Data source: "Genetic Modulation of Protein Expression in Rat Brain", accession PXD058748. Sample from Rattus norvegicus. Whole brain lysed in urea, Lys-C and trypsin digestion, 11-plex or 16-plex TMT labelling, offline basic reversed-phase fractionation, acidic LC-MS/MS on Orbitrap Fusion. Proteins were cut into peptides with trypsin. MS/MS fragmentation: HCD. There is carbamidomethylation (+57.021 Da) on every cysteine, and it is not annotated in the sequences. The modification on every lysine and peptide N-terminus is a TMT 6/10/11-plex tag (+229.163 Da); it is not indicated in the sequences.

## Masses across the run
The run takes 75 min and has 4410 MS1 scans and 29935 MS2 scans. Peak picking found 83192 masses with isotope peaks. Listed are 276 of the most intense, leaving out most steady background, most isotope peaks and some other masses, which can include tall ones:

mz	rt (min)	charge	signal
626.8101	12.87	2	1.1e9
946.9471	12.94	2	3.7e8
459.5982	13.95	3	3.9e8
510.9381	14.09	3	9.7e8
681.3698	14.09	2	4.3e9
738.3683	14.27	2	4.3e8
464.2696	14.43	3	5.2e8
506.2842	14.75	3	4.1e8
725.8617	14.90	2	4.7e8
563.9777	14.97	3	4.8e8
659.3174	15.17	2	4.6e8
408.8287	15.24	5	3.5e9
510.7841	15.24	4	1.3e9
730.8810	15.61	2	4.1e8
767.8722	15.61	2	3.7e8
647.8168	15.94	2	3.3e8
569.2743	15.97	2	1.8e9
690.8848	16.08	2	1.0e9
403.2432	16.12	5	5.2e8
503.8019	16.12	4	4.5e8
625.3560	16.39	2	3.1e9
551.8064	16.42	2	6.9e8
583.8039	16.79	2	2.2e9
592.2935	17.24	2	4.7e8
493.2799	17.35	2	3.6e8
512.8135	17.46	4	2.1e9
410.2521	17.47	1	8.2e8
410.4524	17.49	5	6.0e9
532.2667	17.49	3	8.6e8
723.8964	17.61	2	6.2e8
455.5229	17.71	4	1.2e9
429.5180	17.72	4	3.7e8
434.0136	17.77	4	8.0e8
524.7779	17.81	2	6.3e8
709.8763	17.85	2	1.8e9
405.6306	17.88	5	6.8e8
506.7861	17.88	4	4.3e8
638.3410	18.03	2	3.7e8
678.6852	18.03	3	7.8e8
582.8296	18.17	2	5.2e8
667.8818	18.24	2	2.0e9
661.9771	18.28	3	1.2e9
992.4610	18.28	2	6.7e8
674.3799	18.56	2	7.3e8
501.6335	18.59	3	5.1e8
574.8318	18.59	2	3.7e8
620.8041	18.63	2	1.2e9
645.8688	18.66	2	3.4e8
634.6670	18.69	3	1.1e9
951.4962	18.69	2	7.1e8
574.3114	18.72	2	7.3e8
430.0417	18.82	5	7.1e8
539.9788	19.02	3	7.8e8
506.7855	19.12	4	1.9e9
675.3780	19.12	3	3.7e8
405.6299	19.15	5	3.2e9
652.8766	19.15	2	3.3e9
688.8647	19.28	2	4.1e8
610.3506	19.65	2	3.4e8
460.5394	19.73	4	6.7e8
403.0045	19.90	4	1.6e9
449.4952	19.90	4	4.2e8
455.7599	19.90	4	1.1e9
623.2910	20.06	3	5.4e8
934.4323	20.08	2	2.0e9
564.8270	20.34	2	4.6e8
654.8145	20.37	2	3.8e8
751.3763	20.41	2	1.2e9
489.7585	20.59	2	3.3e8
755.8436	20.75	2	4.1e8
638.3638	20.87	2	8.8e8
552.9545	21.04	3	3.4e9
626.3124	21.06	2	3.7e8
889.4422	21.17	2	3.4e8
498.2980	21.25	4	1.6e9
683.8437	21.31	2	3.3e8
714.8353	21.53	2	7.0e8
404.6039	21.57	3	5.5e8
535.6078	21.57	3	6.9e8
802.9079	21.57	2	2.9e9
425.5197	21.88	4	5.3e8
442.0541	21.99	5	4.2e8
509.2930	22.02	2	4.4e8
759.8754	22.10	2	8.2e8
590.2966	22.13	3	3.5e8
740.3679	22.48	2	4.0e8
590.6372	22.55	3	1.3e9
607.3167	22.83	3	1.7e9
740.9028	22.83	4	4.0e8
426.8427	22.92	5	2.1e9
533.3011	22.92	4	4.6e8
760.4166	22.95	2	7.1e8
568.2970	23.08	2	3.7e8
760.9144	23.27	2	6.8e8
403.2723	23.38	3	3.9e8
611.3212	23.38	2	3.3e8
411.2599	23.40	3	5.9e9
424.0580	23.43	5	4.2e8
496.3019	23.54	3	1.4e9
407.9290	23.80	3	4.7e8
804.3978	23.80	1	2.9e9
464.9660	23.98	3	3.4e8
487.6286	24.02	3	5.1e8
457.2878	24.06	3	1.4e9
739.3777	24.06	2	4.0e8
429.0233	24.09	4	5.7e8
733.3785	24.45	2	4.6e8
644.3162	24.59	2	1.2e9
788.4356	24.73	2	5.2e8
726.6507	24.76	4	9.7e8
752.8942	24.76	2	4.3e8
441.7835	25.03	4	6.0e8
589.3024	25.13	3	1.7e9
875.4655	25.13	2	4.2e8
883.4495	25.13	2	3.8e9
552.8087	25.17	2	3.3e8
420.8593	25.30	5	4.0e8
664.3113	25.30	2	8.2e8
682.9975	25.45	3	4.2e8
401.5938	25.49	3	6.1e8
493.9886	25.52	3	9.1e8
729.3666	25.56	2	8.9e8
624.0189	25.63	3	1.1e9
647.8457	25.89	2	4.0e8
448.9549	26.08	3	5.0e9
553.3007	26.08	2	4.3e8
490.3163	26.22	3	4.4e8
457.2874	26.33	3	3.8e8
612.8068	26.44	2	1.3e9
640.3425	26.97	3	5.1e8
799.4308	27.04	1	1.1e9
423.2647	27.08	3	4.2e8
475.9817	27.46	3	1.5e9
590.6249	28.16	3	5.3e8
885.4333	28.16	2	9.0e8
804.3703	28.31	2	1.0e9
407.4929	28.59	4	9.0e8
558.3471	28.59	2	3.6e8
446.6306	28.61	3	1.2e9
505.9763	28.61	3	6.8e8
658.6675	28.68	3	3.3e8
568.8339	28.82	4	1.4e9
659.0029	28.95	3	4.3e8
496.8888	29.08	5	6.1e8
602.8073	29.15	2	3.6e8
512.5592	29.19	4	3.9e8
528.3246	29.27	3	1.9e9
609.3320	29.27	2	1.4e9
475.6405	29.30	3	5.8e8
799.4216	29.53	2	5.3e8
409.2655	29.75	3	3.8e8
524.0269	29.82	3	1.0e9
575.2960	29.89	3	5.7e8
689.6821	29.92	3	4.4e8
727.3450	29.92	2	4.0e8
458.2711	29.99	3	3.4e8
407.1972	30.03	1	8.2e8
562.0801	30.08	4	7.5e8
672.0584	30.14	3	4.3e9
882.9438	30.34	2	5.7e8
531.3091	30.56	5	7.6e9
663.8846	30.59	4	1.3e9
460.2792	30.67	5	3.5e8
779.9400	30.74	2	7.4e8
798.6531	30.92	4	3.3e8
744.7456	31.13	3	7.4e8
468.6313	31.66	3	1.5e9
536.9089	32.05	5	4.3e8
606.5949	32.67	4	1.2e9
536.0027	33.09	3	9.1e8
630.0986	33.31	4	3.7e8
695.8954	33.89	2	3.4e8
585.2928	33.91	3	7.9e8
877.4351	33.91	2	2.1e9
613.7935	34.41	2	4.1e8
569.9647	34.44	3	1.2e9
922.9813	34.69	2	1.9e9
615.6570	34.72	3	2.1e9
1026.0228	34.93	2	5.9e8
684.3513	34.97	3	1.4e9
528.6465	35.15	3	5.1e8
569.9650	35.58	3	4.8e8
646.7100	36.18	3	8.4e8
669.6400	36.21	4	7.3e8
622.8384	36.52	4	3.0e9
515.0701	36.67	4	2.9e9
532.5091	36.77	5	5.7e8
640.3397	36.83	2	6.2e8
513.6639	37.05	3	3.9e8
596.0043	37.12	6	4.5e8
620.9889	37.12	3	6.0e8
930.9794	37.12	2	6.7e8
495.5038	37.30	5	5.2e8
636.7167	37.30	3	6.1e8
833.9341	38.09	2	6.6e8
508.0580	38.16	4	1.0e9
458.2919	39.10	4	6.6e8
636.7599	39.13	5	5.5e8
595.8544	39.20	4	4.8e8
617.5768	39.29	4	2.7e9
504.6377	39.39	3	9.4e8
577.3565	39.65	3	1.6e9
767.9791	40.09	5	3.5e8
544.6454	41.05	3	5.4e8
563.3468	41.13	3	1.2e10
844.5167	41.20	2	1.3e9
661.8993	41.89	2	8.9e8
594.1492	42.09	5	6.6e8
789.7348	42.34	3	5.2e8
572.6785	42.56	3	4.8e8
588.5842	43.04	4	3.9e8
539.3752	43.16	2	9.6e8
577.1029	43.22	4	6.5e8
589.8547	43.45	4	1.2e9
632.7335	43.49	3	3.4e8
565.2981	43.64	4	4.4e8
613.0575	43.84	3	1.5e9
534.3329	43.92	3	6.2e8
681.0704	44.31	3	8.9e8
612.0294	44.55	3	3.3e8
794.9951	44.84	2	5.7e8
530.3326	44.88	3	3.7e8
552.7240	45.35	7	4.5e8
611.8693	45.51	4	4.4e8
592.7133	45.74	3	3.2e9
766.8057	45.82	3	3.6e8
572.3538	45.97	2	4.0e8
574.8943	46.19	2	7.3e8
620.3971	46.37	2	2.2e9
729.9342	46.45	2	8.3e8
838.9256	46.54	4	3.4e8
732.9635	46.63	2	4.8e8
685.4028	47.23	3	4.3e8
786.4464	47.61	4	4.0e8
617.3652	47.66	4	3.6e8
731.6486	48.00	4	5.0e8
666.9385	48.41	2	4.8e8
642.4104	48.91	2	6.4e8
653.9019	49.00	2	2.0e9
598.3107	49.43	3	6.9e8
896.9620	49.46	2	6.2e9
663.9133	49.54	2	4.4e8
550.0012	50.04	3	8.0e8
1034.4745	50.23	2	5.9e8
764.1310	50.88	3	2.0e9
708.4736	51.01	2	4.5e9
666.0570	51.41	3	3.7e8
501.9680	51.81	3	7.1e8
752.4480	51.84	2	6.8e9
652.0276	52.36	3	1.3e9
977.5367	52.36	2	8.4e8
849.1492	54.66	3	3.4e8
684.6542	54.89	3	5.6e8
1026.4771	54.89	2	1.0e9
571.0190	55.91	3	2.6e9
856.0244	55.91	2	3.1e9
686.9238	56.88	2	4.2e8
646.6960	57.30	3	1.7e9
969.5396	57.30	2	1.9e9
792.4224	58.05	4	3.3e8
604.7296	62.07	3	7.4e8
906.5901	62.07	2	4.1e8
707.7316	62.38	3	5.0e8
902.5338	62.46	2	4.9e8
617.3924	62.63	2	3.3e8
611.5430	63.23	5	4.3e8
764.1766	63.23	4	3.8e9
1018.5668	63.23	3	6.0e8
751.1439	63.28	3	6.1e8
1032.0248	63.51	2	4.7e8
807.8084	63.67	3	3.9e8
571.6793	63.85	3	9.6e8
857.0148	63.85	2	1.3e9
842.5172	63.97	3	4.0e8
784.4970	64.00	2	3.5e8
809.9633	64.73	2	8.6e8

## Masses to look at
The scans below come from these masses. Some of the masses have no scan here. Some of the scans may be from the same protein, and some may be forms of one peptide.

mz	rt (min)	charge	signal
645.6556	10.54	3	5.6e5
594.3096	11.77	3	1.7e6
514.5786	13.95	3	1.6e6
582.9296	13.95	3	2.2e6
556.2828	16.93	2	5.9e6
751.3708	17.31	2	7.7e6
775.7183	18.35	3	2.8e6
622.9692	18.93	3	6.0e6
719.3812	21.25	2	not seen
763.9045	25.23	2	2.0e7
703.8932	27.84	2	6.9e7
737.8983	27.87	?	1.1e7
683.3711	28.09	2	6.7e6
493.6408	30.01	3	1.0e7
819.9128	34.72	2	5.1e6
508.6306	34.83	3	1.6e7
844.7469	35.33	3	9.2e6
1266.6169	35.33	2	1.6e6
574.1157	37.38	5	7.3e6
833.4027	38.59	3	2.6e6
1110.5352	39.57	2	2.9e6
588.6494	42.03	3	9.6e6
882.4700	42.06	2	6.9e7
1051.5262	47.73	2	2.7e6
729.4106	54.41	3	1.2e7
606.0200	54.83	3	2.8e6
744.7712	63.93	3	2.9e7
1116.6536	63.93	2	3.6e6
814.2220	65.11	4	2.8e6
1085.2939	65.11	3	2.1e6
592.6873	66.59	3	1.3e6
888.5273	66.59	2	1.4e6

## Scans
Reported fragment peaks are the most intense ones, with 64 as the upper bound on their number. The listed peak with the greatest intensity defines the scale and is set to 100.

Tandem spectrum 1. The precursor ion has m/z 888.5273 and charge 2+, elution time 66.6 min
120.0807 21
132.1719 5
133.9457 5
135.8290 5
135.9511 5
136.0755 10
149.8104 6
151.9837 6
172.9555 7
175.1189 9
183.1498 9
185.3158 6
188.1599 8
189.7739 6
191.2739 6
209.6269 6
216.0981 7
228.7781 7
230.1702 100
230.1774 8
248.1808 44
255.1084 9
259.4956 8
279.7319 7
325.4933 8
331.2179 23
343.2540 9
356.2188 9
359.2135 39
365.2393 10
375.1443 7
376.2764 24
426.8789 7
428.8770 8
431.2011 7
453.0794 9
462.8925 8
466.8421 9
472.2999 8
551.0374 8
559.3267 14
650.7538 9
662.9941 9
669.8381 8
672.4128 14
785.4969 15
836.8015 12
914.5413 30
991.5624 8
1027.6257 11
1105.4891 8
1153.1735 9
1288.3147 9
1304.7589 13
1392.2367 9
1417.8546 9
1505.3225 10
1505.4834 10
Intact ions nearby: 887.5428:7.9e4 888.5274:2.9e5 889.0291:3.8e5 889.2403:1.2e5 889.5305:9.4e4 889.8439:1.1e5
Fragment assignments:
tag ion	230.1702
b1	359.2135
b6	914.5413
a1	331.2179
imm(F)	120.0807
b5	785.4969
b4	672.4128
b3	559.3267
y11	1304.7589
b7	1027.6257
y1	175.1189
y12	1417.8546
int. ILE	356.2188
y8	991.5624
b2	472.2999
Top hit: ELSILELLNTVFR
Chance of being right: 99%

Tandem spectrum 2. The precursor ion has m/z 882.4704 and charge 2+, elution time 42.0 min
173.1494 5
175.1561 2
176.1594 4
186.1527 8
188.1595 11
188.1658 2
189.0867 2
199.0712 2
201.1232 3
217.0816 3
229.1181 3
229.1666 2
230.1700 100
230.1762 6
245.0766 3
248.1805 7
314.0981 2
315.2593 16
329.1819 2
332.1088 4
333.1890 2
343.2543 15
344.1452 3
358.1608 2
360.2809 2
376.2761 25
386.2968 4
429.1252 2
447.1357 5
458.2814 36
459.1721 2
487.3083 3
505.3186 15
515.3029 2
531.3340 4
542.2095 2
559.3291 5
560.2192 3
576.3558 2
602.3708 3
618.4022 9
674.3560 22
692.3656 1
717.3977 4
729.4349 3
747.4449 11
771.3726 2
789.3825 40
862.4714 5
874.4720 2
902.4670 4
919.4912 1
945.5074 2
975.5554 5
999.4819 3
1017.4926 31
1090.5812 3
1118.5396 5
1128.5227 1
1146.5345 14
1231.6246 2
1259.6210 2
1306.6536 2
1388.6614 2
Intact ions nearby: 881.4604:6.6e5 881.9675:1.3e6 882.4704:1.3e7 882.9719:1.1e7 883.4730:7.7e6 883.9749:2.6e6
Fragment assignments:
tag ion	230.1700
b5	789.3825
b2	458.2814
b7	1017.4926
y1	376.2761
b4	674.3560
a1	315.2593
b1	343.2543
y2	505.3186
b8	1146.5345
y4	747.4449
y3	618.4022
a8	1118.5396
int. DTDD	447.1357
y6	975.5554
b3	559.3291
y5	862.4714
b6	902.4670
int. DTD	332.1088
a3	531.3340
int. DT	217.0816
y4-H2O	729.4349
int. DL	229.1181
y7	1090.5812
int. DE	245.0766
int. DL-CO	201.1232
y2-H2O	487.3083
b7-H2O	999.4819
int. DDL	344.1452
b5-H2O	771.3726
b9	1259.6210
int. LDE	358.1608
a6	874.4720
int. DTD-H2O	314.0981
int. DT-CO	189.0867
a9	1231.6246
b10	1388.6614
y9	1306.6536
int. DDLD	459.1721
int. DT-H2O	199.0712
b8-H2O	1128.5227
Top hit: LDTDDLDEIEK
Chance of being right: 99%

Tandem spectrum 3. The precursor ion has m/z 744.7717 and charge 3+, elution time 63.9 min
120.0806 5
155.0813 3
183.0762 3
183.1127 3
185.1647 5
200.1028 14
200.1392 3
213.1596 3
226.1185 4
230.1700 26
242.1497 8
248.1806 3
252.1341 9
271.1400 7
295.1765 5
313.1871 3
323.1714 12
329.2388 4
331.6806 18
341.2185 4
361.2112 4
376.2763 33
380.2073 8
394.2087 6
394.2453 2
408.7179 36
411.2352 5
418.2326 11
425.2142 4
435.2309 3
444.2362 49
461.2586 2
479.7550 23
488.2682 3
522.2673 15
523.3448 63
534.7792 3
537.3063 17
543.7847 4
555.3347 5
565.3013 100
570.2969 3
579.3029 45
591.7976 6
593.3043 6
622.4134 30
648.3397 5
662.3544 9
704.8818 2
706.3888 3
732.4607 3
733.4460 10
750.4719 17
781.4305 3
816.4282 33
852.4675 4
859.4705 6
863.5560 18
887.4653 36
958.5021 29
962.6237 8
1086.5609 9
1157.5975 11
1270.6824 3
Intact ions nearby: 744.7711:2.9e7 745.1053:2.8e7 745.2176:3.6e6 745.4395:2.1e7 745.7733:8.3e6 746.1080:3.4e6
Fragment assignments:
b3	565.3013
y2	523.3448
b7	887.4653
y1	376.2763
b6	816.4282
y3	622.4134
b8	958.5021
tag ion	230.1700
y5	863.5560
y4	750.4719
a3	537.3063
int. PPGAAQ	522.2673
int. AQ	200.1028
int. PPGA	323.1714
b2	418.2326
b10	1157.5975
y4-NH3	733.4460
int. PPG	252.1341
b4	662.3544
b9	1086.5609
int. LQ	242.1497
y6	962.6237
int. AAQ	271.1400
int. PPGAA	394.2087
a7	859.4705
int. LV-CO	185.1647
imm(F)	120.0806
int. PGA	226.1185
int. VLQ	341.2185
int. PGAAQ	425.2142
b1	361.2112
int. LV	213.1596
y4-H2O	732.4607
b11	1270.6824
int. PG	155.0813
int. QAL	313.1871
Top hit: MGFPPGAAQALVLQVFK
Chance of being right: 99%

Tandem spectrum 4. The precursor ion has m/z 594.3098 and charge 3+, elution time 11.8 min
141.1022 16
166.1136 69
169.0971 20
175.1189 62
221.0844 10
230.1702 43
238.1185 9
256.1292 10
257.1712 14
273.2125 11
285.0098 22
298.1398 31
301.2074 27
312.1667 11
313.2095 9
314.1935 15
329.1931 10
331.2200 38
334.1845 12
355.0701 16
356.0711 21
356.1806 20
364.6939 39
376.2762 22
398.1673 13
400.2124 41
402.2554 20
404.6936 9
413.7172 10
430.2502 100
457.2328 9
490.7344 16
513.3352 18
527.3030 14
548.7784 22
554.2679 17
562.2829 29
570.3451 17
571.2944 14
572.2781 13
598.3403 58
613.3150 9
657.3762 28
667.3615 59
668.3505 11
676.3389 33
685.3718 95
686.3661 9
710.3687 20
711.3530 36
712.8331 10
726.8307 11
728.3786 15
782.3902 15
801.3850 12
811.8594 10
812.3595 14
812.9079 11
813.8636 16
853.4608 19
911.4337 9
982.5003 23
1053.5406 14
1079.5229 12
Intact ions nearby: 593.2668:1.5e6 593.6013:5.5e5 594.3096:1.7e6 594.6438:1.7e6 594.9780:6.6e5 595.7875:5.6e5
Fragment assignments:
b2	430.2502
b5	685.3718
y2++	166.1136
y1	175.1189
b5-H2O	667.3615
b4	598.3403
tag ion	230.1702
y7++	400.2124
y6++	364.6939
y2	331.2200
y6-NH3	711.3530
y13++	676.3389
int. EPA	298.1398
a5	657.3762
b1	301.2074
b8	982.5003
y10++	548.7784
a2	402.2554
int. PA	169.0971
y6-H2O	710.3687
y6-NH3++	356.1806
b7	853.4608
int. PQGDR	554.2679
a4	570.3451
int. PA-CO	141.1022
y7-NH3	782.3902
y2-NH3	314.1935
y6	728.3786
b3	527.3030
b9	1053.5406
int. PQGD	398.1673
y10-NH3	1079.5229
a1	273.2125
int. PAS	256.1292
y5-H2O	613.3150
y2-H2O	313.2095
y8-NH3	911.4337
int. PAS-H2O	238.1185
Top hit: AEPASPAEAPQGDRR
Chance of being right: 99%

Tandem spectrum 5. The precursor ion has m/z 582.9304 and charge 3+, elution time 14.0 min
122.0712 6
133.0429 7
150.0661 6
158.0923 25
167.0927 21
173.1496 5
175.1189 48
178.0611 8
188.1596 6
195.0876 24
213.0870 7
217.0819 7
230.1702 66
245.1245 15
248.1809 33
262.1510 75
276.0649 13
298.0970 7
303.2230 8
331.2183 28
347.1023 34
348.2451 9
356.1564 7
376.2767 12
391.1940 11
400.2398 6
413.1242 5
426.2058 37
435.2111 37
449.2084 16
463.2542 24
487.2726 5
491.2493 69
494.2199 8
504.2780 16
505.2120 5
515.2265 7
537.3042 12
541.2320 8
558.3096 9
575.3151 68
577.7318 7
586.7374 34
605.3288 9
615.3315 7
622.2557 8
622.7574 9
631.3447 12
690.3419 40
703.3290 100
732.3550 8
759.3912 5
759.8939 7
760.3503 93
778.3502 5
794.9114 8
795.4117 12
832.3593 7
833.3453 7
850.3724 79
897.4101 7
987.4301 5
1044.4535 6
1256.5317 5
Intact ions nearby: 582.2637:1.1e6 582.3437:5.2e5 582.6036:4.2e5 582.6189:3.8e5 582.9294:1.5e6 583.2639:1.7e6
Fragment assignments:
b4	703.3290
b5	760.3503
y7	850.3724
y2	262.1510
b2	491.2493
y5	575.3151
tag ion	230.1702
y1	175.1189
y6	690.3419
b8++	586.7374
int. CDA	347.1023
b1	331.2183
y1-NH3	158.0923
a2	463.2542
int. GH	195.0876
int. GH-CO	167.0927
b6++	449.2084
y4	504.2780
y2-NH3	245.1245
int. CD	276.0649
y3	391.1940
b9++ isotope	622.7574
y8++	494.2199
a1	303.2230
a5	732.3550
b9++	622.2557
imm(C(cam))	133.0429
int. PD	213.0870
b8-H2O++	577.7318
int. ES	217.0819
y7-NH3	833.3453
b6	897.4101
y7-H2O	832.3593
int. HC	298.0970
y9	1044.4535
int. HCD	413.1242
y8	987.4301
y11	1256.5317
Top hit: TCPDGHCDALESR
Chance of being right: 99%

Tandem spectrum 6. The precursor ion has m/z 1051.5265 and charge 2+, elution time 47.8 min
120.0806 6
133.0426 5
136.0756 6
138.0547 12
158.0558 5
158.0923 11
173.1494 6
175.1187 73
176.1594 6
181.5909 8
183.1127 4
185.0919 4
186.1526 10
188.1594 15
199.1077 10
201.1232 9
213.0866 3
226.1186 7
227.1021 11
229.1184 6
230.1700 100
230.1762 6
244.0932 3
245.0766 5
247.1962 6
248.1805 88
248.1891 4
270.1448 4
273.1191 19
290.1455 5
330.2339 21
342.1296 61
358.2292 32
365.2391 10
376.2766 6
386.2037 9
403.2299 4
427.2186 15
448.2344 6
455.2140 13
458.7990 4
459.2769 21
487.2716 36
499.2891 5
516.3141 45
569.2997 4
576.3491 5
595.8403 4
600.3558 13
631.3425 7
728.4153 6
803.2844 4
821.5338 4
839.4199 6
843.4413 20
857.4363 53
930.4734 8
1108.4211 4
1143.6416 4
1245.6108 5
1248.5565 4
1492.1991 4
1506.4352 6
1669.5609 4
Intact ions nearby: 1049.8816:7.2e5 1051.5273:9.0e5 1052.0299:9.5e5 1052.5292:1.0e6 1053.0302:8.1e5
Fragment assignments:
tag ion	230.1700
y1	175.1187
int. DPE	342.1296
y7	857.4363
y4	516.3141
b2	487.2716
b1	358.2292
a1	330.2339
a2	459.2769
b5	843.4413
y2-NH3	273.1191
int. PEDI	455.2140
b3	600.3558
int. PE	227.1021
y1-NH3	158.0923
int. PE-CO	199.1077
int. SL	201.1232
y3-NH3	386.2037
b6	930.4734
y5	631.3425
b4	728.4153
int. DI	229.1184
y7-H2O	839.4199
y4-NH3	499.2891
b9	1245.6108
y2	290.1455
int. ED	245.0766
int. SL-H2O	183.1127
int. DP-CO	185.0919
y3	403.2299
int. QD	244.0932
int. DP	213.0866
Top hit: QELQDSLSDPEDILDR
Chance of being right: 99%

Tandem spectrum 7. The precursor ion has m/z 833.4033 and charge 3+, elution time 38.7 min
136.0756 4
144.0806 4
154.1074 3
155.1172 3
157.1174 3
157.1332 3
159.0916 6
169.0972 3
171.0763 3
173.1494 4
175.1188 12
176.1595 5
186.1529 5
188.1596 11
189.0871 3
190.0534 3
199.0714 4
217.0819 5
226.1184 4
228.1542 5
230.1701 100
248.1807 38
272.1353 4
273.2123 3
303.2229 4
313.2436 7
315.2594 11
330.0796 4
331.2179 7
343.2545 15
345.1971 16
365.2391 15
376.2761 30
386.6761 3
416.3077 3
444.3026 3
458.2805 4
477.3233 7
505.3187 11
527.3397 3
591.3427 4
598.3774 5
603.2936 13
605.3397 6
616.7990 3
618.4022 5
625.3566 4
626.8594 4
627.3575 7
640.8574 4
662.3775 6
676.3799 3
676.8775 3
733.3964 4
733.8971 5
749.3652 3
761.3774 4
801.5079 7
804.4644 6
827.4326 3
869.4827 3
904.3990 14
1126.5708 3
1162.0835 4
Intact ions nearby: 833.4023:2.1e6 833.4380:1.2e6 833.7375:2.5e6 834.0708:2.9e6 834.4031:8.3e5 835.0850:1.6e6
Fragment assignments:
tag ion	230.1701
y1	376.2761
b1	345.1971
b6	904.3990
b4	603.2936
y2	505.3187
y5	804.4644
imm(W)	159.0916
y3	618.4022
Top hit: DSGNWDTSGSELSEGELEK
Chance of being right: 90%

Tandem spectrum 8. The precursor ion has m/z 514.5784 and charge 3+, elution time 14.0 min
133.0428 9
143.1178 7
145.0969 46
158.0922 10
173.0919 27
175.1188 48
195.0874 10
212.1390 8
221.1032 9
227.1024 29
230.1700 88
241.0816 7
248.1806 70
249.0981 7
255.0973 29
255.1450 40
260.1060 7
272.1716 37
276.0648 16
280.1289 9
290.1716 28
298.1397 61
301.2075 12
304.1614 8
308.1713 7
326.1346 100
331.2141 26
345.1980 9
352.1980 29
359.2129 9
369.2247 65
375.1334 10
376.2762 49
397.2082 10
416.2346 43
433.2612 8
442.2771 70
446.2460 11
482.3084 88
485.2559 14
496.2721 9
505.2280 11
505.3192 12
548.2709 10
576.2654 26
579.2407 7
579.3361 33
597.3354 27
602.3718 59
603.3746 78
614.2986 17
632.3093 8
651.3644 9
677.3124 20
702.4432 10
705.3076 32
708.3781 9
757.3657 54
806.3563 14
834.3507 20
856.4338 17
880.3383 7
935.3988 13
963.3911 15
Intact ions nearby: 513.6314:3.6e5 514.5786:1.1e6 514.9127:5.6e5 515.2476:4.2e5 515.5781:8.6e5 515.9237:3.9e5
Fragment assignments:
tag ion	230.1700
y4	442.2771
y1	175.1188
b2	416.2346
y2-NH3	255.1450
y2	272.1716
y5	579.3361
b4	705.3076
y5++	290.1716
b3	576.2654
b5	834.3507
a4	677.3124
b6	963.3911
a5	806.3563
a6	935.3988
b1	301.2075
y1-NH3	158.0922
a3	548.2709
y6	708.3781
imm(C(cam))	133.0428
int. HGI	308.1713
b8++	579.2407
Top hit: ADCEEEHGIPR
Chance of being right: 99%

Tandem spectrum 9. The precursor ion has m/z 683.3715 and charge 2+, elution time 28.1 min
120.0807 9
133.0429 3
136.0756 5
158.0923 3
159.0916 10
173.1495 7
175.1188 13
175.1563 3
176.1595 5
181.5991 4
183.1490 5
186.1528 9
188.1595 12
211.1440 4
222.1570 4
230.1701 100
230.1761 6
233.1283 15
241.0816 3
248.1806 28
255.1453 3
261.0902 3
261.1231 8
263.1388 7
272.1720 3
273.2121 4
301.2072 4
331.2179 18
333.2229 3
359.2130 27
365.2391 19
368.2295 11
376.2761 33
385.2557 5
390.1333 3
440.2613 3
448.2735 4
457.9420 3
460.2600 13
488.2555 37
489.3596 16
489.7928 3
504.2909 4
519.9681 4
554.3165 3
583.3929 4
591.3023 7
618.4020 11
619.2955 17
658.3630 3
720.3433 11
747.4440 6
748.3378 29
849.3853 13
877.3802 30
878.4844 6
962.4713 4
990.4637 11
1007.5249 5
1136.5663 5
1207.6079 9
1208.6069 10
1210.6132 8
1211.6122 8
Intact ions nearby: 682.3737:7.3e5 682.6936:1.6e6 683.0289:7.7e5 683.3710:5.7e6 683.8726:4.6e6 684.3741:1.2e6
Fragment assignments:
tag ion	230.1701
b2	488.2555
y1	376.2761
b5	877.3802
b4	748.3378
b1	359.2130
a1	331.2179
b3	619.2955
y2	489.3596
a2	460.2600
a5	849.3853
y3	618.4020
b6	990.4637
a4	720.3433
a3	591.3023
y4	747.4440
y5	878.4844
y6	1007.5249
a6	962.4713
int. EME	390.1333
Top hit: EEMEELK
Chance of being right: 99%

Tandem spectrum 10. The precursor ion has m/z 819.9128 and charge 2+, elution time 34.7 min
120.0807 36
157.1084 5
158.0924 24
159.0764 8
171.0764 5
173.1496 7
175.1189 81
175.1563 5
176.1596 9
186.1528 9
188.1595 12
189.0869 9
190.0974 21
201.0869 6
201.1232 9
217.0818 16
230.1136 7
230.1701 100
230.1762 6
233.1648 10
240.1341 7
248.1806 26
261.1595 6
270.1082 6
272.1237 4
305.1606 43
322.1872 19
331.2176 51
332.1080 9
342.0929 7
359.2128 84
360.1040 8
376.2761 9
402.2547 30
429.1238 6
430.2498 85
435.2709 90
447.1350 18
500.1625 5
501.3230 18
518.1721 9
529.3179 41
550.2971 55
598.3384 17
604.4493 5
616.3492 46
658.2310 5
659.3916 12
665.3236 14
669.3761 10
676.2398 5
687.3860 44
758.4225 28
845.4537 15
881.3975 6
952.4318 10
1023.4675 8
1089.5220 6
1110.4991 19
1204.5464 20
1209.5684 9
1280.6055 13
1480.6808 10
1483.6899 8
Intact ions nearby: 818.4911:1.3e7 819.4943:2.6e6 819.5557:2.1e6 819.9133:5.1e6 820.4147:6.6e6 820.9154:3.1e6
Fragment assignments:
tag ion	230.1701
y3	435.2709
b2	430.2498
b1	359.2128
y1	175.1189
y4	550.2971
a1	331.2176
b4	616.3492
b5	687.3860
y2-NH3	305.1606
b3	529.3179
imm(F)	120.0807
a2	402.2547
b6	758.4225
y1-NH3	158.0924
b10	1204.5464
y10	1110.4991
y2	322.1872
a3	501.3230
int. SEDD	447.1350
b4-H2O	598.3384
int. SE	217.0818
b7	845.4537
y5	665.3236
y12	1280.6055
a5	659.3916
b5-H2O	669.3761
int. IF-CO	233.1648
y8	952.4318
y11	1209.5684
int. SED	332.1080
int. SE-CO	189.0869
int. EDD	360.1040
y9	1023.4675
int. SA	159.0764
int. EDD-H2O	342.0929
int. SAA	230.1136
y7	881.3975
b9	1089.5220
int. IF	261.1595
y1-H2O	157.1084
Top hit: EAVSAASEDDIFR
Chance of being right: 99%

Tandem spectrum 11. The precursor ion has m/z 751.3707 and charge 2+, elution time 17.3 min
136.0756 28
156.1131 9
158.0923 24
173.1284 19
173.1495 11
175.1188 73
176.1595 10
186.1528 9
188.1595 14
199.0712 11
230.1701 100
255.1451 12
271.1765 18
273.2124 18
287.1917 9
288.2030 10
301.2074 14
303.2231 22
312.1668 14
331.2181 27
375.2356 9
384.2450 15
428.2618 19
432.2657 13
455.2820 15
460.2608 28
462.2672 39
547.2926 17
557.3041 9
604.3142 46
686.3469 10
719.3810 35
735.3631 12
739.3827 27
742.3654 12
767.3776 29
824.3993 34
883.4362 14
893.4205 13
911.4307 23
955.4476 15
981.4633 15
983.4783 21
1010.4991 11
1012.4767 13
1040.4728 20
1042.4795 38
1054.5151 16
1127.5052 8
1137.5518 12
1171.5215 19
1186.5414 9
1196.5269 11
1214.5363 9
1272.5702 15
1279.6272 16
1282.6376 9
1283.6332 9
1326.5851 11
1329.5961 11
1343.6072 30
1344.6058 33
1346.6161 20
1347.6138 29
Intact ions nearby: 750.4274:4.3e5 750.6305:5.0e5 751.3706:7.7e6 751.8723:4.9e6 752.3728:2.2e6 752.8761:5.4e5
Fragment assignments:
tag ion	230.1701
y1	175.1188
b4	604.3142
y4	462.2672
y10	1042.4795
b6	824.3993
b5	767.3776
b2	460.2608
imm(Y)	136.0756
b1	331.2181
a5	739.3827
y1-NH3	158.0923
b7	911.4307
a1	303.2231
b8	1040.4728
y11	1171.5215
y2-NH3	271.1765
b3	547.2926
y9	955.4476
a7	883.4362
b7-H2O	893.4205
a8	1012.4767
a2	432.2657
y7	735.3631
parent-H2O++	742.3654
b10-H2O	1196.5269
y2	288.2030
a10	1186.5414
b10	1214.5363
y3	375.2356
b9	1127.5052
Top hit: TESGYGSESSLR
Chance of being right: 99%

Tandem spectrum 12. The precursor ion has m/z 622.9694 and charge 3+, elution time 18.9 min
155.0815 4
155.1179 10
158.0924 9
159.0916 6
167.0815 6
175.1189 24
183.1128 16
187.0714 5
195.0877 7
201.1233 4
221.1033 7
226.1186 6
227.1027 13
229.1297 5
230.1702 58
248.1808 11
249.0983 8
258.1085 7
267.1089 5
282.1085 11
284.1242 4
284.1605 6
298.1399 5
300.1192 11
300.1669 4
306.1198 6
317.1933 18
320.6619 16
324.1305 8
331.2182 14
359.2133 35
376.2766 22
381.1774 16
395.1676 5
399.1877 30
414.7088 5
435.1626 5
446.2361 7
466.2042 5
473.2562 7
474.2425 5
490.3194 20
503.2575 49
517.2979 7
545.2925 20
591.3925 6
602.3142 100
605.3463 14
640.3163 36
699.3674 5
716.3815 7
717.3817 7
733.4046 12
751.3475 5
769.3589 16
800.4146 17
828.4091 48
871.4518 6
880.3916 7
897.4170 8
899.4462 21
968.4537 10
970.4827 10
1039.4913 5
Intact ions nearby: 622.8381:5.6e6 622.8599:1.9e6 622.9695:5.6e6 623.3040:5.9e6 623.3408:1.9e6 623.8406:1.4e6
Fragment assignments:
b3	602.3142
tag ion	230.1702
y5	503.2575
b5	828.4091
y6	640.3163
b1	359.2133
y1	175.1189
b6	899.4462
b2	545.2925
y3	317.1933
a5	800.4146
y6++	320.6619
y7	769.3589
a1	331.2182
int. PE	227.1027
b7	970.4827
y9	968.4537
y1-NH3	158.0924
int. EHG	324.1305
y8	897.4170
int. EH-H2O	249.0983
y8-NH3	880.3916
int. HG	195.0877
int. QE	258.1085
a2	517.2979
y4	446.2361
a6	871.4518
imm(W)	159.0916
int. EHG-H2O	306.1198
y2-NH3	229.1297
y10	1039.4913
b4	699.3674
int. AQEH	466.2042
int. EH	267.1089
int. GE	187.0714
int. QEH	395.1676
y7-H2O	751.3475
int. PEA	298.1399
int. GPE	284.1242
y3-NH3	300.1669
int. GP	155.0815
Top hit: EWGPEAAQEHGEAAR
Chance of being right: 99%

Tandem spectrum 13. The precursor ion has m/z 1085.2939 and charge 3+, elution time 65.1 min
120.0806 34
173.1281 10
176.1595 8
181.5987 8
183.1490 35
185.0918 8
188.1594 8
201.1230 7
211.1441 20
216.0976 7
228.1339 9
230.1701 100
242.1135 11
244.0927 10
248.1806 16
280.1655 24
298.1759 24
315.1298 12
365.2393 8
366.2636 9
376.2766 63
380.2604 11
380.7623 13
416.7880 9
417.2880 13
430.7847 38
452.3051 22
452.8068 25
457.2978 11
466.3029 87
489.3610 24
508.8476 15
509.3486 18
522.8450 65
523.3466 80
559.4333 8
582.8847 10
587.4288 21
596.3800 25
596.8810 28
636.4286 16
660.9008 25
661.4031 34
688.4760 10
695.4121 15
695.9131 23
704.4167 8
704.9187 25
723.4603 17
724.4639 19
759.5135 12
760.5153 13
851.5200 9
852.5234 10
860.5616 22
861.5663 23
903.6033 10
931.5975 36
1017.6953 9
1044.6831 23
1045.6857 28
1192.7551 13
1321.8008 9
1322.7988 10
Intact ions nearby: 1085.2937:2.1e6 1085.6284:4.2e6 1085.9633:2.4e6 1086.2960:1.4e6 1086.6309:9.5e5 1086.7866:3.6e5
Fragment assignments:
tag ion	230.1701
b5++	466.3029
b6++ isotope	523.3466
b6++	522.8450
y1	376.2766
b4++	430.7847
b5	931.5975
int. PL-CO	183.1490
b8++ isotope	661.4031
imm(F)	120.0806
b7++ isotope	596.8810
b6 isotope	1045.6857
b7++	596.3800
b8++	660.9008
int. SPL-H2O	280.1655
y2	489.3610
int. SPL	298.1759
b9-H2O++ isotope	695.9131
b6	1044.6831
b4 isotope	861.5663
b4	860.5616
b1	587.4288
int. PL	211.1441
y4	723.4603
y3	636.4286
b9-H2O++	695.4121
int. QDA	315.1298
b3	759.5135
b3++	380.2604
b5-H2O++	457.2978
int. LS-CO	173.1281
int. QD	244.0927
b2	688.4760
a5	903.6033
y5	851.5200
int. VQ	228.1339
b9++	704.4167
a1	559.4333
int. SP	185.0918
int. LS	201.1230
int. QS	216.0976
Top hit: KTATALFESPLSATVQDALQSFLK
Chance of being right: 99%

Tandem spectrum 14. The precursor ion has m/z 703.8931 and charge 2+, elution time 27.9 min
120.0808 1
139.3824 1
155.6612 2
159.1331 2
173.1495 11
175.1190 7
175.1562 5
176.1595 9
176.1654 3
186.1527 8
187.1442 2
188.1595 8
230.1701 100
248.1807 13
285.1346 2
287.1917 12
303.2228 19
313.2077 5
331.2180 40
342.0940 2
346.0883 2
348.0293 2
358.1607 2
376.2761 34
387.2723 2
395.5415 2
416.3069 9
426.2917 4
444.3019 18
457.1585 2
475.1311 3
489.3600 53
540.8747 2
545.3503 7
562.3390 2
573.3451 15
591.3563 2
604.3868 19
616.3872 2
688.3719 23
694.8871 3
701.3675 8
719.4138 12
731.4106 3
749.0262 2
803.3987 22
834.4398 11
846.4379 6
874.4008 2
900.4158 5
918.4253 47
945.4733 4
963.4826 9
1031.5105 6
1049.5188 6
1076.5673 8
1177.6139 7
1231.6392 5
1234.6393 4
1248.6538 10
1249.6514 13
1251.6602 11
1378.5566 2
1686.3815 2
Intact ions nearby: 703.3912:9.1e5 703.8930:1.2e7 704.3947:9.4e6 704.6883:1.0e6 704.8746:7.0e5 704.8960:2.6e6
Fragment assignments:
tag ion	230.1701
y2	489.3600
b6	918.4253
b1	331.2180
y1	376.2761
b4	688.3719
b5	803.3987
a1	303.2228
y3	604.3868
b2	444.3019
b3	573.3451
y4	719.4138
y5	834.4398
a2	416.3069
y6	963.4826
y7	1076.5673
a3	545.3503
b7	1031.5105
b6-H2O	900.4158
y6-H2O	945.4733
b2-H2O	426.2917
parent-H2O++	694.8871
int. EDDD	475.1311
int. DDD	346.0883
int. IED	358.1607
Top hit: TIEDDDLK
Chance of being right: 99%

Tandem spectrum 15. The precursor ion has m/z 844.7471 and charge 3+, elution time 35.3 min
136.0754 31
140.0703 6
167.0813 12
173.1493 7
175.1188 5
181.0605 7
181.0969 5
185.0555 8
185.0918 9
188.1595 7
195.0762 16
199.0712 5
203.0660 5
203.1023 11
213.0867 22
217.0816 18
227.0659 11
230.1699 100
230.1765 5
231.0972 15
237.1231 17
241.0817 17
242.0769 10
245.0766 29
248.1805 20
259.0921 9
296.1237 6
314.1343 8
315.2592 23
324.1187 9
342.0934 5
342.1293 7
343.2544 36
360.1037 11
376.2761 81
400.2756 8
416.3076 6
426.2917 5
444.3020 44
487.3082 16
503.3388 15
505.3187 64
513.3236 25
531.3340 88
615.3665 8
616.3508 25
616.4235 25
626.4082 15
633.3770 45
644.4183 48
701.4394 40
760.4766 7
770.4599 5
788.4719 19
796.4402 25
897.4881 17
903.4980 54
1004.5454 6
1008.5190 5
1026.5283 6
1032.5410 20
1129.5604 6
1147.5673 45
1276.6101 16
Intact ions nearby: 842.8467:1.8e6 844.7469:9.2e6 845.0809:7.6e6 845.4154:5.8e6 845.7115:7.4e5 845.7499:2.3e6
Fragment assignments:
tag ion	230.1699
b3	531.3340
y1	376.2761
y2	505.3187
b7	903.4980
b4	644.4183
b9	1147.5673
y3	633.3770
b2	444.3020
b5	701.4394
b1	343.2544
imm(Y)	136.0754
int. DE	245.0766
y3-NH3	616.3508
b3-H2O	513.3236
a4	616.4235
y4	796.4402
a1	315.2592
int. ET-H2O	213.0867
b8	1032.5410
b6	788.4719
int. DE-CO	217.0816
y5	897.4881
int. EE-H2O	241.0817
b10	1276.6101
y2-H2O	487.3082
int. ET	231.0972
b4-H2O	626.4082
a3	503.3388
int. DE-H2O	227.0659
int. DED	360.1037
int. ET-CO	203.1023
int. EE	259.0921
int. SD-H2O	185.0555
y3-H2O	615.3665
a6	760.4766
y6	1026.5283
b9-H2O	1129.5604
a2	416.3076
a8	1004.5454
int. DED-H2O	342.0934
int. SD	203.0660
y6-H2O	1008.5190
b6-H2O	770.4599
b2-H2O	426.2917
Top hit: LTSIGSDEDEETETYQEK
Chance of being right: 99%

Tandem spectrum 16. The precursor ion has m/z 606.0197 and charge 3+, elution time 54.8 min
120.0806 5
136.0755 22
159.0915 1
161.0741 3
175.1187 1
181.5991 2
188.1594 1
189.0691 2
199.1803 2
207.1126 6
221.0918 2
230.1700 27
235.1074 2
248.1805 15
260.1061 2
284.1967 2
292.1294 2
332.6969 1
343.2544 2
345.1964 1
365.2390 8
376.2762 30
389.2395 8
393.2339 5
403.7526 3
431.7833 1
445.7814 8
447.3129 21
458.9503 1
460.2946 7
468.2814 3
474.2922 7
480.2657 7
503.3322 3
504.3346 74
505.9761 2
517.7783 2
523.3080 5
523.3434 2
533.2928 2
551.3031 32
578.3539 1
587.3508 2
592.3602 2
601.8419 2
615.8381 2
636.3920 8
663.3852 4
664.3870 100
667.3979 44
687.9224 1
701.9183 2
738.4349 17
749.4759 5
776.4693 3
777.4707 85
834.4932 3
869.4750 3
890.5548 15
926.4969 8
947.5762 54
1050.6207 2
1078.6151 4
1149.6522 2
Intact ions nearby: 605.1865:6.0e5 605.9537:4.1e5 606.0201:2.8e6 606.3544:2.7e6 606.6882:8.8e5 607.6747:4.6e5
Fragment assignments:
b4	664.3870
b5	777.4707
y3	504.3346
b7	947.5762
y4	667.3979
b3	551.3031
y1	376.2762
tag ion	230.1700
imm(Y)	136.0755
y2	447.3129
y5	738.4349
b6	890.5548
a1	365.2390
y7	926.4969
a4	636.3920
b2	480.2657
int. AY-CO	207.1126
a5	749.4759
a3	523.3080
b1	393.2339
b8	1078.6151
y6	869.4750
int. GM-CO	161.0741
b3-H2O	533.2928
int. GM	189.0691
int. GMA	260.1061
int. YG	221.0918
int. ILG	284.1967
int. AY	235.1074
int. AYG	292.1294
a8	1050.6207
b9	1149.6522
Top hit: YSALILGMAYGAK
Chance of being right: 99%

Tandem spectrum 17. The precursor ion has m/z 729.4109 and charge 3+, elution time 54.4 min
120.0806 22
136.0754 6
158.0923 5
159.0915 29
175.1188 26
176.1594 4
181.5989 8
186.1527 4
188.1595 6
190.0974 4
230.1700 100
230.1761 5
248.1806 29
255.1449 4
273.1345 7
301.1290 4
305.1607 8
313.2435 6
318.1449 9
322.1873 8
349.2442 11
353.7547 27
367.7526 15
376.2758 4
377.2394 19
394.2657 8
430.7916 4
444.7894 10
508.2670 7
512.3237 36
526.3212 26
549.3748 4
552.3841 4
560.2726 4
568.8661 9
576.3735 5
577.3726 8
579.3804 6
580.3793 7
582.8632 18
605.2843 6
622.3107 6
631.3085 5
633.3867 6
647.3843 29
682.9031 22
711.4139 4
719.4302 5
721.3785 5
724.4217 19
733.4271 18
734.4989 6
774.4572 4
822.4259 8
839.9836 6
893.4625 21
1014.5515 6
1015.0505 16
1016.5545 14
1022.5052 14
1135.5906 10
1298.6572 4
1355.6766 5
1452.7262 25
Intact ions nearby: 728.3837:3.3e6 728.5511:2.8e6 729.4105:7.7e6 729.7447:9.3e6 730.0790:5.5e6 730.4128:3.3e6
Fragment assignments:
tag ion	230.1700
imm(W)	159.0915
b7++	647.3843
y1	175.1188
b5++	526.3212
y12	1452.7262
imm(F)	120.0806
b8++	682.9031
y7	893.4625
b9-H2O++	724.4217
b1	377.2394
b9++	733.4271
b6++	582.8632
b2++	367.7526
y8	1022.5052
a1	349.2442
b4++	444.7894
y9	1135.5906
int. PGY	318.1449
y2	322.1873
y6	822.4259
y2-NH3	305.1607
int. NW-CO	273.1345
y3	508.2670
b11++	839.9836
y4-NH3	605.2843
b2	734.4989
imm(Y)	136.0754
y4	622.3107
y1-NH3	158.0923
y5	721.3785
y11	1355.6766
int. PGYLEA	631.3085
int. NW	301.1290
int. PGYLE	560.2726
y10	1298.6572
Top hit: FKPGYLEATVNWFR
Chance of being right: 99%

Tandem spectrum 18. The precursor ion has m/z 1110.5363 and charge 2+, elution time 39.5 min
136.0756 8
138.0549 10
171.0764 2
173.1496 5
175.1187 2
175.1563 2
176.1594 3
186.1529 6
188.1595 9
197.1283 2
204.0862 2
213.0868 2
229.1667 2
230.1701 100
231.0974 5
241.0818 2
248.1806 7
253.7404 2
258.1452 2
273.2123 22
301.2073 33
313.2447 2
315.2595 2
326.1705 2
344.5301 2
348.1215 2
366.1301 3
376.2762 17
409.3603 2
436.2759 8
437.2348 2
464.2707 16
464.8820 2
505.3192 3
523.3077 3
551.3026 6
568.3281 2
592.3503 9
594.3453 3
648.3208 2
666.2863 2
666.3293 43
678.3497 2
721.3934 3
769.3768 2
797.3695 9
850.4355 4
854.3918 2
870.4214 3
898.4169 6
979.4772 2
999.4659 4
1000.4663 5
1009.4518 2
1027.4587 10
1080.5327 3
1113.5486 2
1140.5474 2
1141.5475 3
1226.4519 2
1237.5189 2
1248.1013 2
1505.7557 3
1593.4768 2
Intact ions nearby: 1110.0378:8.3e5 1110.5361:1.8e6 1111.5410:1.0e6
Fragment assignments:
tag ion	230.1701
b4	666.3293
b1	301.2073
a1	273.2123
y1	376.2762
b2	464.2707
b7	1027.4587
b5	797.3695
y3	592.3503
a2	436.2759
imm(Y)	136.0756
b3	551.3026
b6	898.4169
int. TE	231.0974
y5	850.4355
a7	999.4659
y2	505.3192
y4	721.3934
a6	870.4214
int. YSD	366.1301
a3	523.3077
y7	1080.5327
b8 isotope	1141.5475
b8	1140.5474
y6	979.4772
int. DMT	348.1215
b7-H2O	1009.4518
b4-H2O	648.3208
int. TE-H2O	213.0868
a5	769.3768
Top hit: AYSDMTELTEEESEK
Chance of being right: 99%

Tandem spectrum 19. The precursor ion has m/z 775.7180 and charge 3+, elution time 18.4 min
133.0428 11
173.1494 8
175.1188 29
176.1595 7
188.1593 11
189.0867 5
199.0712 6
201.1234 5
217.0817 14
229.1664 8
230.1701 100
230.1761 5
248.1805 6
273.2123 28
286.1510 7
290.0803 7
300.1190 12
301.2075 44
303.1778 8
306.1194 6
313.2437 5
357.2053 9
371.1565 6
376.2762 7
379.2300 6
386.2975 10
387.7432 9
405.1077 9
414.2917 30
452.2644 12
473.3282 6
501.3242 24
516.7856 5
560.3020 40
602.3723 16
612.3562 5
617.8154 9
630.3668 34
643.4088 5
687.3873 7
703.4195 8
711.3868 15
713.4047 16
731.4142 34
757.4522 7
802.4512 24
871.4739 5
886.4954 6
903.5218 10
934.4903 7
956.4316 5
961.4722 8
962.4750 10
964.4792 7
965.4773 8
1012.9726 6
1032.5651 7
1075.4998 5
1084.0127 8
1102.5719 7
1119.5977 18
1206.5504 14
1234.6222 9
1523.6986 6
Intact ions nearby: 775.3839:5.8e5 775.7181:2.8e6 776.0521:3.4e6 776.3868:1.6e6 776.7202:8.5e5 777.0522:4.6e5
Fragment assignments:
tag ion	230.1701
b1	301.2075
y7++	560.3020
b4	630.3668
b5	731.4142
b2	414.2917
y1	175.1188
a1	273.2123
b3	501.3242
b6	802.4512
y7	1119.5977
b5-H2O	713.4047
a4	602.3723
int. SE	217.0817
b9	1206.5504
y5++	452.2644
imm(C(cam))	133.0428
b7	962.4750
a2	386.2975
y5	903.5218
y8	1234.6222
y4++	387.7432
y8++	617.8154
int. CED	405.1077
a5	703.4195
y2	303.1778
a7	934.4903
y7-NH3	1102.5719
y4-NH3	757.4522
y2-NH3	286.1510
int. CE	290.0803
y6	1032.5651
int. SE-H2O	199.0712
y15++	1012.9726
y4-NH3++	379.2300
a3	473.3282
y10	1523.6986
y5-NH3	886.4954
y6++	516.7856
b4-H2O	612.3562
int. LS	201.1234
y14++	956.4316
int. SE-CO	189.0867
y3-NH3	643.4088
Top hit: ALSETACEDSEENKQR
Chance of being right: 99%

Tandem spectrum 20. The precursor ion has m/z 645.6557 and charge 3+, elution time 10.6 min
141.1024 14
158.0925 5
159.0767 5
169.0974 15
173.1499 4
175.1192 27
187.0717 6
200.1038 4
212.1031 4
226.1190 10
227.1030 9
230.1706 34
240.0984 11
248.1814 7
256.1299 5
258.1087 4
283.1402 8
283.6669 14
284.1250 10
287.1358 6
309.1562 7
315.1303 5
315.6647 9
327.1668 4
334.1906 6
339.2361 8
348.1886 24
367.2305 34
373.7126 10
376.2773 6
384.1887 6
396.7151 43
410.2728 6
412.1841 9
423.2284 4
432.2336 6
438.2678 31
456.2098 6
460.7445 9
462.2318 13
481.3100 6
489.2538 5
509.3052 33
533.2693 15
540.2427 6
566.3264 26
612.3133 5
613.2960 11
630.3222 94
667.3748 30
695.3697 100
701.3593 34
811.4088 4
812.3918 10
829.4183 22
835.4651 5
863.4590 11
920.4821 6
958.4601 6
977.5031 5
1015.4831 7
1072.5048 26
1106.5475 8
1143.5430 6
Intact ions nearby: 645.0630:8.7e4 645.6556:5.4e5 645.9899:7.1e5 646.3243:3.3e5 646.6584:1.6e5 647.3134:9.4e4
Fragment assignments:
b5	695.3697
y6	630.3222
b6++	396.7151
b1	367.2305
tag ion	230.1706
y7	701.3593
b3	509.3052
b2	438.2678
a5	667.3748
y1	175.1192
y11	1072.5048
b4	566.3264
b5++	348.1886
y8	829.4183
y5	533.2693
int. PA	169.0974
b4++	283.6669
int. PA-CO	141.1024
y4	462.2318
y6-NH3	613.2960
b7	863.4590
int. EQ-H2O	240.0984
y8-NH3	812.3918
int. PAG	226.1190
int. GEP	284.1250
y6++	315.6647
int. EP	227.1030
int. PAGGE	412.1841
b8++	460.7445
b10	1106.5475
a1	339.2361
int. PAGG	283.1402
y10	1015.4831
a3	481.3100
b7++	432.2336
y12	1143.5430
int. PASAE	456.2098
b8	920.4821
int. PAGGEQ	540.2427
a2	410.2728
int. GE	187.0717
y9	958.4601
y2-NH3	287.1358
b9++	489.2538
a7	835.4651
int. GEQ	315.1303
b9	977.5031
int. AS	159.0767
y1-NH3	158.0925
y6-H2O	612.3133
int. PAS	256.1299
int. EQ	258.1087
y8-H2O	811.4088
b7-H2O++	423.2284
int. QA	200.1038
int. APAS	327.1668
Top hit: HAAGEPAGGEQAPASAER
Chance of being right: 99%

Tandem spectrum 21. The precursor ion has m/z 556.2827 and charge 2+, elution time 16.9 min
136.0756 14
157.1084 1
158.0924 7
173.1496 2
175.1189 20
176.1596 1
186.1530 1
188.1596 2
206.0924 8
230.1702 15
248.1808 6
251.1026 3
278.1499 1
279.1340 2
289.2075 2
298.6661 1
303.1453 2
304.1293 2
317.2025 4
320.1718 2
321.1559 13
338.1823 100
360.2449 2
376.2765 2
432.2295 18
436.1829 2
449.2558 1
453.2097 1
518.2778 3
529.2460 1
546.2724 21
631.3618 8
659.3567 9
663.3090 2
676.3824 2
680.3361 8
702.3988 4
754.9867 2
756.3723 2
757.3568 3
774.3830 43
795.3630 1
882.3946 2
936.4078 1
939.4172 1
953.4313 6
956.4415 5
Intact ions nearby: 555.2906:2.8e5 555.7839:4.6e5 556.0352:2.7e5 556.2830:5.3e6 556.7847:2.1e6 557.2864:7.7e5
Fragment assignments:
y2	338.1823
b5	774.3830
b3	546.2724
y1	175.1189
b2	432.2295
tag ion	230.1702
imm(Y)	136.0756
y2-NH3	321.1559
b4	659.3567
y5	680.3361
a4	631.3618
y1-NH3	158.0924
b1	317.2025
a3	518.2778
b5-NH3	757.3568
a1	289.2075
y5-NH3	663.3090
b5-H2O	756.3723
y3-NH3	436.1829
y2-H2O	320.1718
y6	795.3630
y1-H2O	157.1084
y3	453.2097
b3-NH3	529.2460
Top hit: SDNLDYR
Chance of being right: 99%

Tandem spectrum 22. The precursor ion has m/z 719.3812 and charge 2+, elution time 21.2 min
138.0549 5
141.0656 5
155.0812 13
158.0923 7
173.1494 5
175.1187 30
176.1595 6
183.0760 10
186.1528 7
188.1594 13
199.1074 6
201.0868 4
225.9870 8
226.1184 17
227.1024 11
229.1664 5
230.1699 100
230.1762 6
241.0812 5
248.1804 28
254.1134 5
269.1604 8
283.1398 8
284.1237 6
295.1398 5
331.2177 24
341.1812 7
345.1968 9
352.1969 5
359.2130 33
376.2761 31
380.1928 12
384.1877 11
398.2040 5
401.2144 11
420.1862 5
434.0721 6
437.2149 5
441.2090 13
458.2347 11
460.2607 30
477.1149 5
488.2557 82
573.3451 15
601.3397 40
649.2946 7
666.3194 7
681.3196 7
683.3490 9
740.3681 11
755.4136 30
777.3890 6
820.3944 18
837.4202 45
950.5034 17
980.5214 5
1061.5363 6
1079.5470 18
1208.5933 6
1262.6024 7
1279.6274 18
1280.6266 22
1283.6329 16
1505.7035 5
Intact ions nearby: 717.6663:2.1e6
Fragment assignments:
tag ion	230.1699
b2	488.2557
y8	837.4202
b3	601.3397
b1	359.2130
y1	175.1187
a2	460.2607
b5	755.4136
a1	331.2177
y8-NH3	820.3944
y10	1079.5470
y9	950.5034
int. PQ	226.1184
a3	573.3451
int. PG	155.0812
y4-NH3	441.2090
int. PGPQ	380.1928
y4	458.2347
y3-NH3	384.1877
y7	740.3681
y3	401.2144
int. PE	227.1024
y6	683.3490
int. GPQ	283.1398
y6-NH3	666.3194
y1-NH3	158.0923
y10-H2O	1061.5363
int. PE-CO	199.1074
int. GPE	284.1237
int. PGPQG	437.2149
b7	980.5214
Top hit: EELPGPQGPER
Chance of being right: 99%

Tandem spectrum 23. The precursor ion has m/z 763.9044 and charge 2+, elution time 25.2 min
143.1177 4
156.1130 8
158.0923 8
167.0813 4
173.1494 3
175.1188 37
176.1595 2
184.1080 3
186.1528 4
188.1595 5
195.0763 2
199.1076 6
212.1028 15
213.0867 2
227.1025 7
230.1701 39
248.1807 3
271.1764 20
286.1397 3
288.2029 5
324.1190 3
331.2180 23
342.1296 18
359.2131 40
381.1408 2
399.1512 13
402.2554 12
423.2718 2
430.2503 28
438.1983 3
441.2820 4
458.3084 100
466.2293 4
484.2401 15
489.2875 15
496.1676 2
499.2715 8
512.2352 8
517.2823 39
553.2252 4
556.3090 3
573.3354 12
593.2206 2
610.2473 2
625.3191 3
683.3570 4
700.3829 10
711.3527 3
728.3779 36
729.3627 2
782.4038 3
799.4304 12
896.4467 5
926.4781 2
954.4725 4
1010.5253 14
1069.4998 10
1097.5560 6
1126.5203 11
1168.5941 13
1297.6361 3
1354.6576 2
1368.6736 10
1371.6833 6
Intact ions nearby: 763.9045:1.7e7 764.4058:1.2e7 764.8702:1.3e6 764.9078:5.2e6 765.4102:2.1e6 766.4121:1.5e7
Fragment assignments:
y4	458.3084
b1	359.2131
b3	517.2823
tag ion	230.1701
y1	175.1188
b5	728.3779
b2	430.2503
a1	331.2180
y2-NH3	271.1764
int. PED	342.1296
a3	489.2875
int. PN	212.1028
y9	1010.5253
int. PEDG	399.1512
y11	1168.5941
a2	402.2554
y7	799.4304
y5	573.3354
b9	1126.5203
a5	700.3829
b8	1069.4998
y1-NH3	158.0923
b3-H2O	499.2715
int. PEDGI	512.2352
int. PE	227.1025
y10	1097.5560
int. PE-CO	199.1076
y2	288.2029
y8-NH3	896.4467
y4-NH3	441.2820
int. PNPED	553.2252
b7	954.4725
y5-NH3	556.3090
int. DGI	286.1397
y7-NH3	782.4038
int. PNPE	438.1983
int. PEDGII	625.3191
b5-NH3	711.3527
int. PED-H2O	324.1190
int. PN-CO	184.1080
int. PNPEDG	610.2473
a7	926.4781
Top hit: EASPNPEDGIIR
Chance of being right: 99%

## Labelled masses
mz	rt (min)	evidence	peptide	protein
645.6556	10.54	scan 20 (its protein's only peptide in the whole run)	HAAGEPAGGEQAPASAER	Amer2 (rests on one peptide)
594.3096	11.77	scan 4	AEPASPAEAPQGDRR	Mybbp1a
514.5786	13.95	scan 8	ADCEEEHGIPR	Ppa2
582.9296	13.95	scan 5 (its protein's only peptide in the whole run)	TCPDGHCDALESR	Ret (rests on one peptide)
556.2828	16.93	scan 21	SDNLDYR	Ophn1
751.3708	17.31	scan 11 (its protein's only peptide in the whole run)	TESGYGSESSLR	Cert1 (rests on one peptide)
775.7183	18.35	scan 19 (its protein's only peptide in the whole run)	ALSETACEDSEENKQR	Lrrc8d (rests on one peptide)
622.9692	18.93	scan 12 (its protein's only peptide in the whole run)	EWGPEAAQEHGEAAR	5E5 antigen (Q63003) (rests on one peptide)
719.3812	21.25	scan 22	EELPGPQGPER	Nudcd3
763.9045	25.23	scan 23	EASPNPEDGIIR	Plxnb2
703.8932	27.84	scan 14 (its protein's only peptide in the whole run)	TIEDDDLK	Ppm1h (rests on one peptide)
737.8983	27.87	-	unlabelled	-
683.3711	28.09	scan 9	EEMEELK	Ophn1
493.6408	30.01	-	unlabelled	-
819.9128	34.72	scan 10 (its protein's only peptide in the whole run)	EAVSAASEDDIFR	Cacna1c (rests on one peptide)
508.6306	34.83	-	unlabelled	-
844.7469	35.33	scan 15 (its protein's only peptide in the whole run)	LTSIGSDEDEETETYQEK	Slc12a6 (rests on one peptide)
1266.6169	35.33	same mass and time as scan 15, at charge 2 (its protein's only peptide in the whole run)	LTSIGSDEDEETETYQEK	Slc12a6 (rests on one peptide)
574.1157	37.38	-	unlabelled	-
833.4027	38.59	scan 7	DSGNWDTSGSELSEGELEK	Prpf40a
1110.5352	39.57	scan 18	AYSDMTELTEEESEK	Rmdn3
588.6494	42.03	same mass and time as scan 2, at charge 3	LDTDDLDEIEK	Ddx19b
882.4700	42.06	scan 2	LDTDDLDEIEK	Ddx19b
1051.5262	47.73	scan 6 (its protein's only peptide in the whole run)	QELQDSLSDPEDILDR	Zfr2 (rests on one peptide)
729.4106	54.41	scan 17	FKPGYLEATVNWFR	Ppa2
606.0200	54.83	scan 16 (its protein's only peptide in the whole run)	YSALILGMAYGAK	Atp5me (rests on one peptide)
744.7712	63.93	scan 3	MGFPPGAAQALVLQVFK	Nudcd3
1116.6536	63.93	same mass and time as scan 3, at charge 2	MGFPPGAAQALVLQVFK	Nudcd3
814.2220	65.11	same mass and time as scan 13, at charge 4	KTATALFESPLSATVQDALQSFLK	Rmdn3
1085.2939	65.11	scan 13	KTATALFESPLSATVQDALQSFLK	Rmdn3
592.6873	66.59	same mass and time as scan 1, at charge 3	ELSILELLNTVFR	Mybbp1a
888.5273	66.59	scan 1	ELSILELLNTVFR	Mybbp1a

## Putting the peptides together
- Scans 1 and 4: 2 peptides of Myb-binding protein 1A (Mybbp1a, O35821). These scans cover residues 10-24 and 1081-1093 of its 1344 residues.
- Scans 3 and 22: 2 peptides of NudC domain containing 3 (Nudcd3, A0A8I6A4I4). These scans cover residues 51-67 and 132-142 of its 363 residues.
- Scans 8 and 17: 2 peptides of inorganic diphosphatase (Ppa2, D4A830). These scans cover residues 65-75 and 221-234 of its 329 residues.
- Scans 9 and 21: 2 peptides of Oligophrenin-1 (Ophn1, P0CAX5). These scans cover residues 244-250 and 475-481 of its 802 residues.
- Scans 13 and 18: 2 peptides of Regulator of microtubule dynamics protein 3 (Rmdn3, Q66H15). These scans cover residues 284-298 and 386-409 of its 471 residues.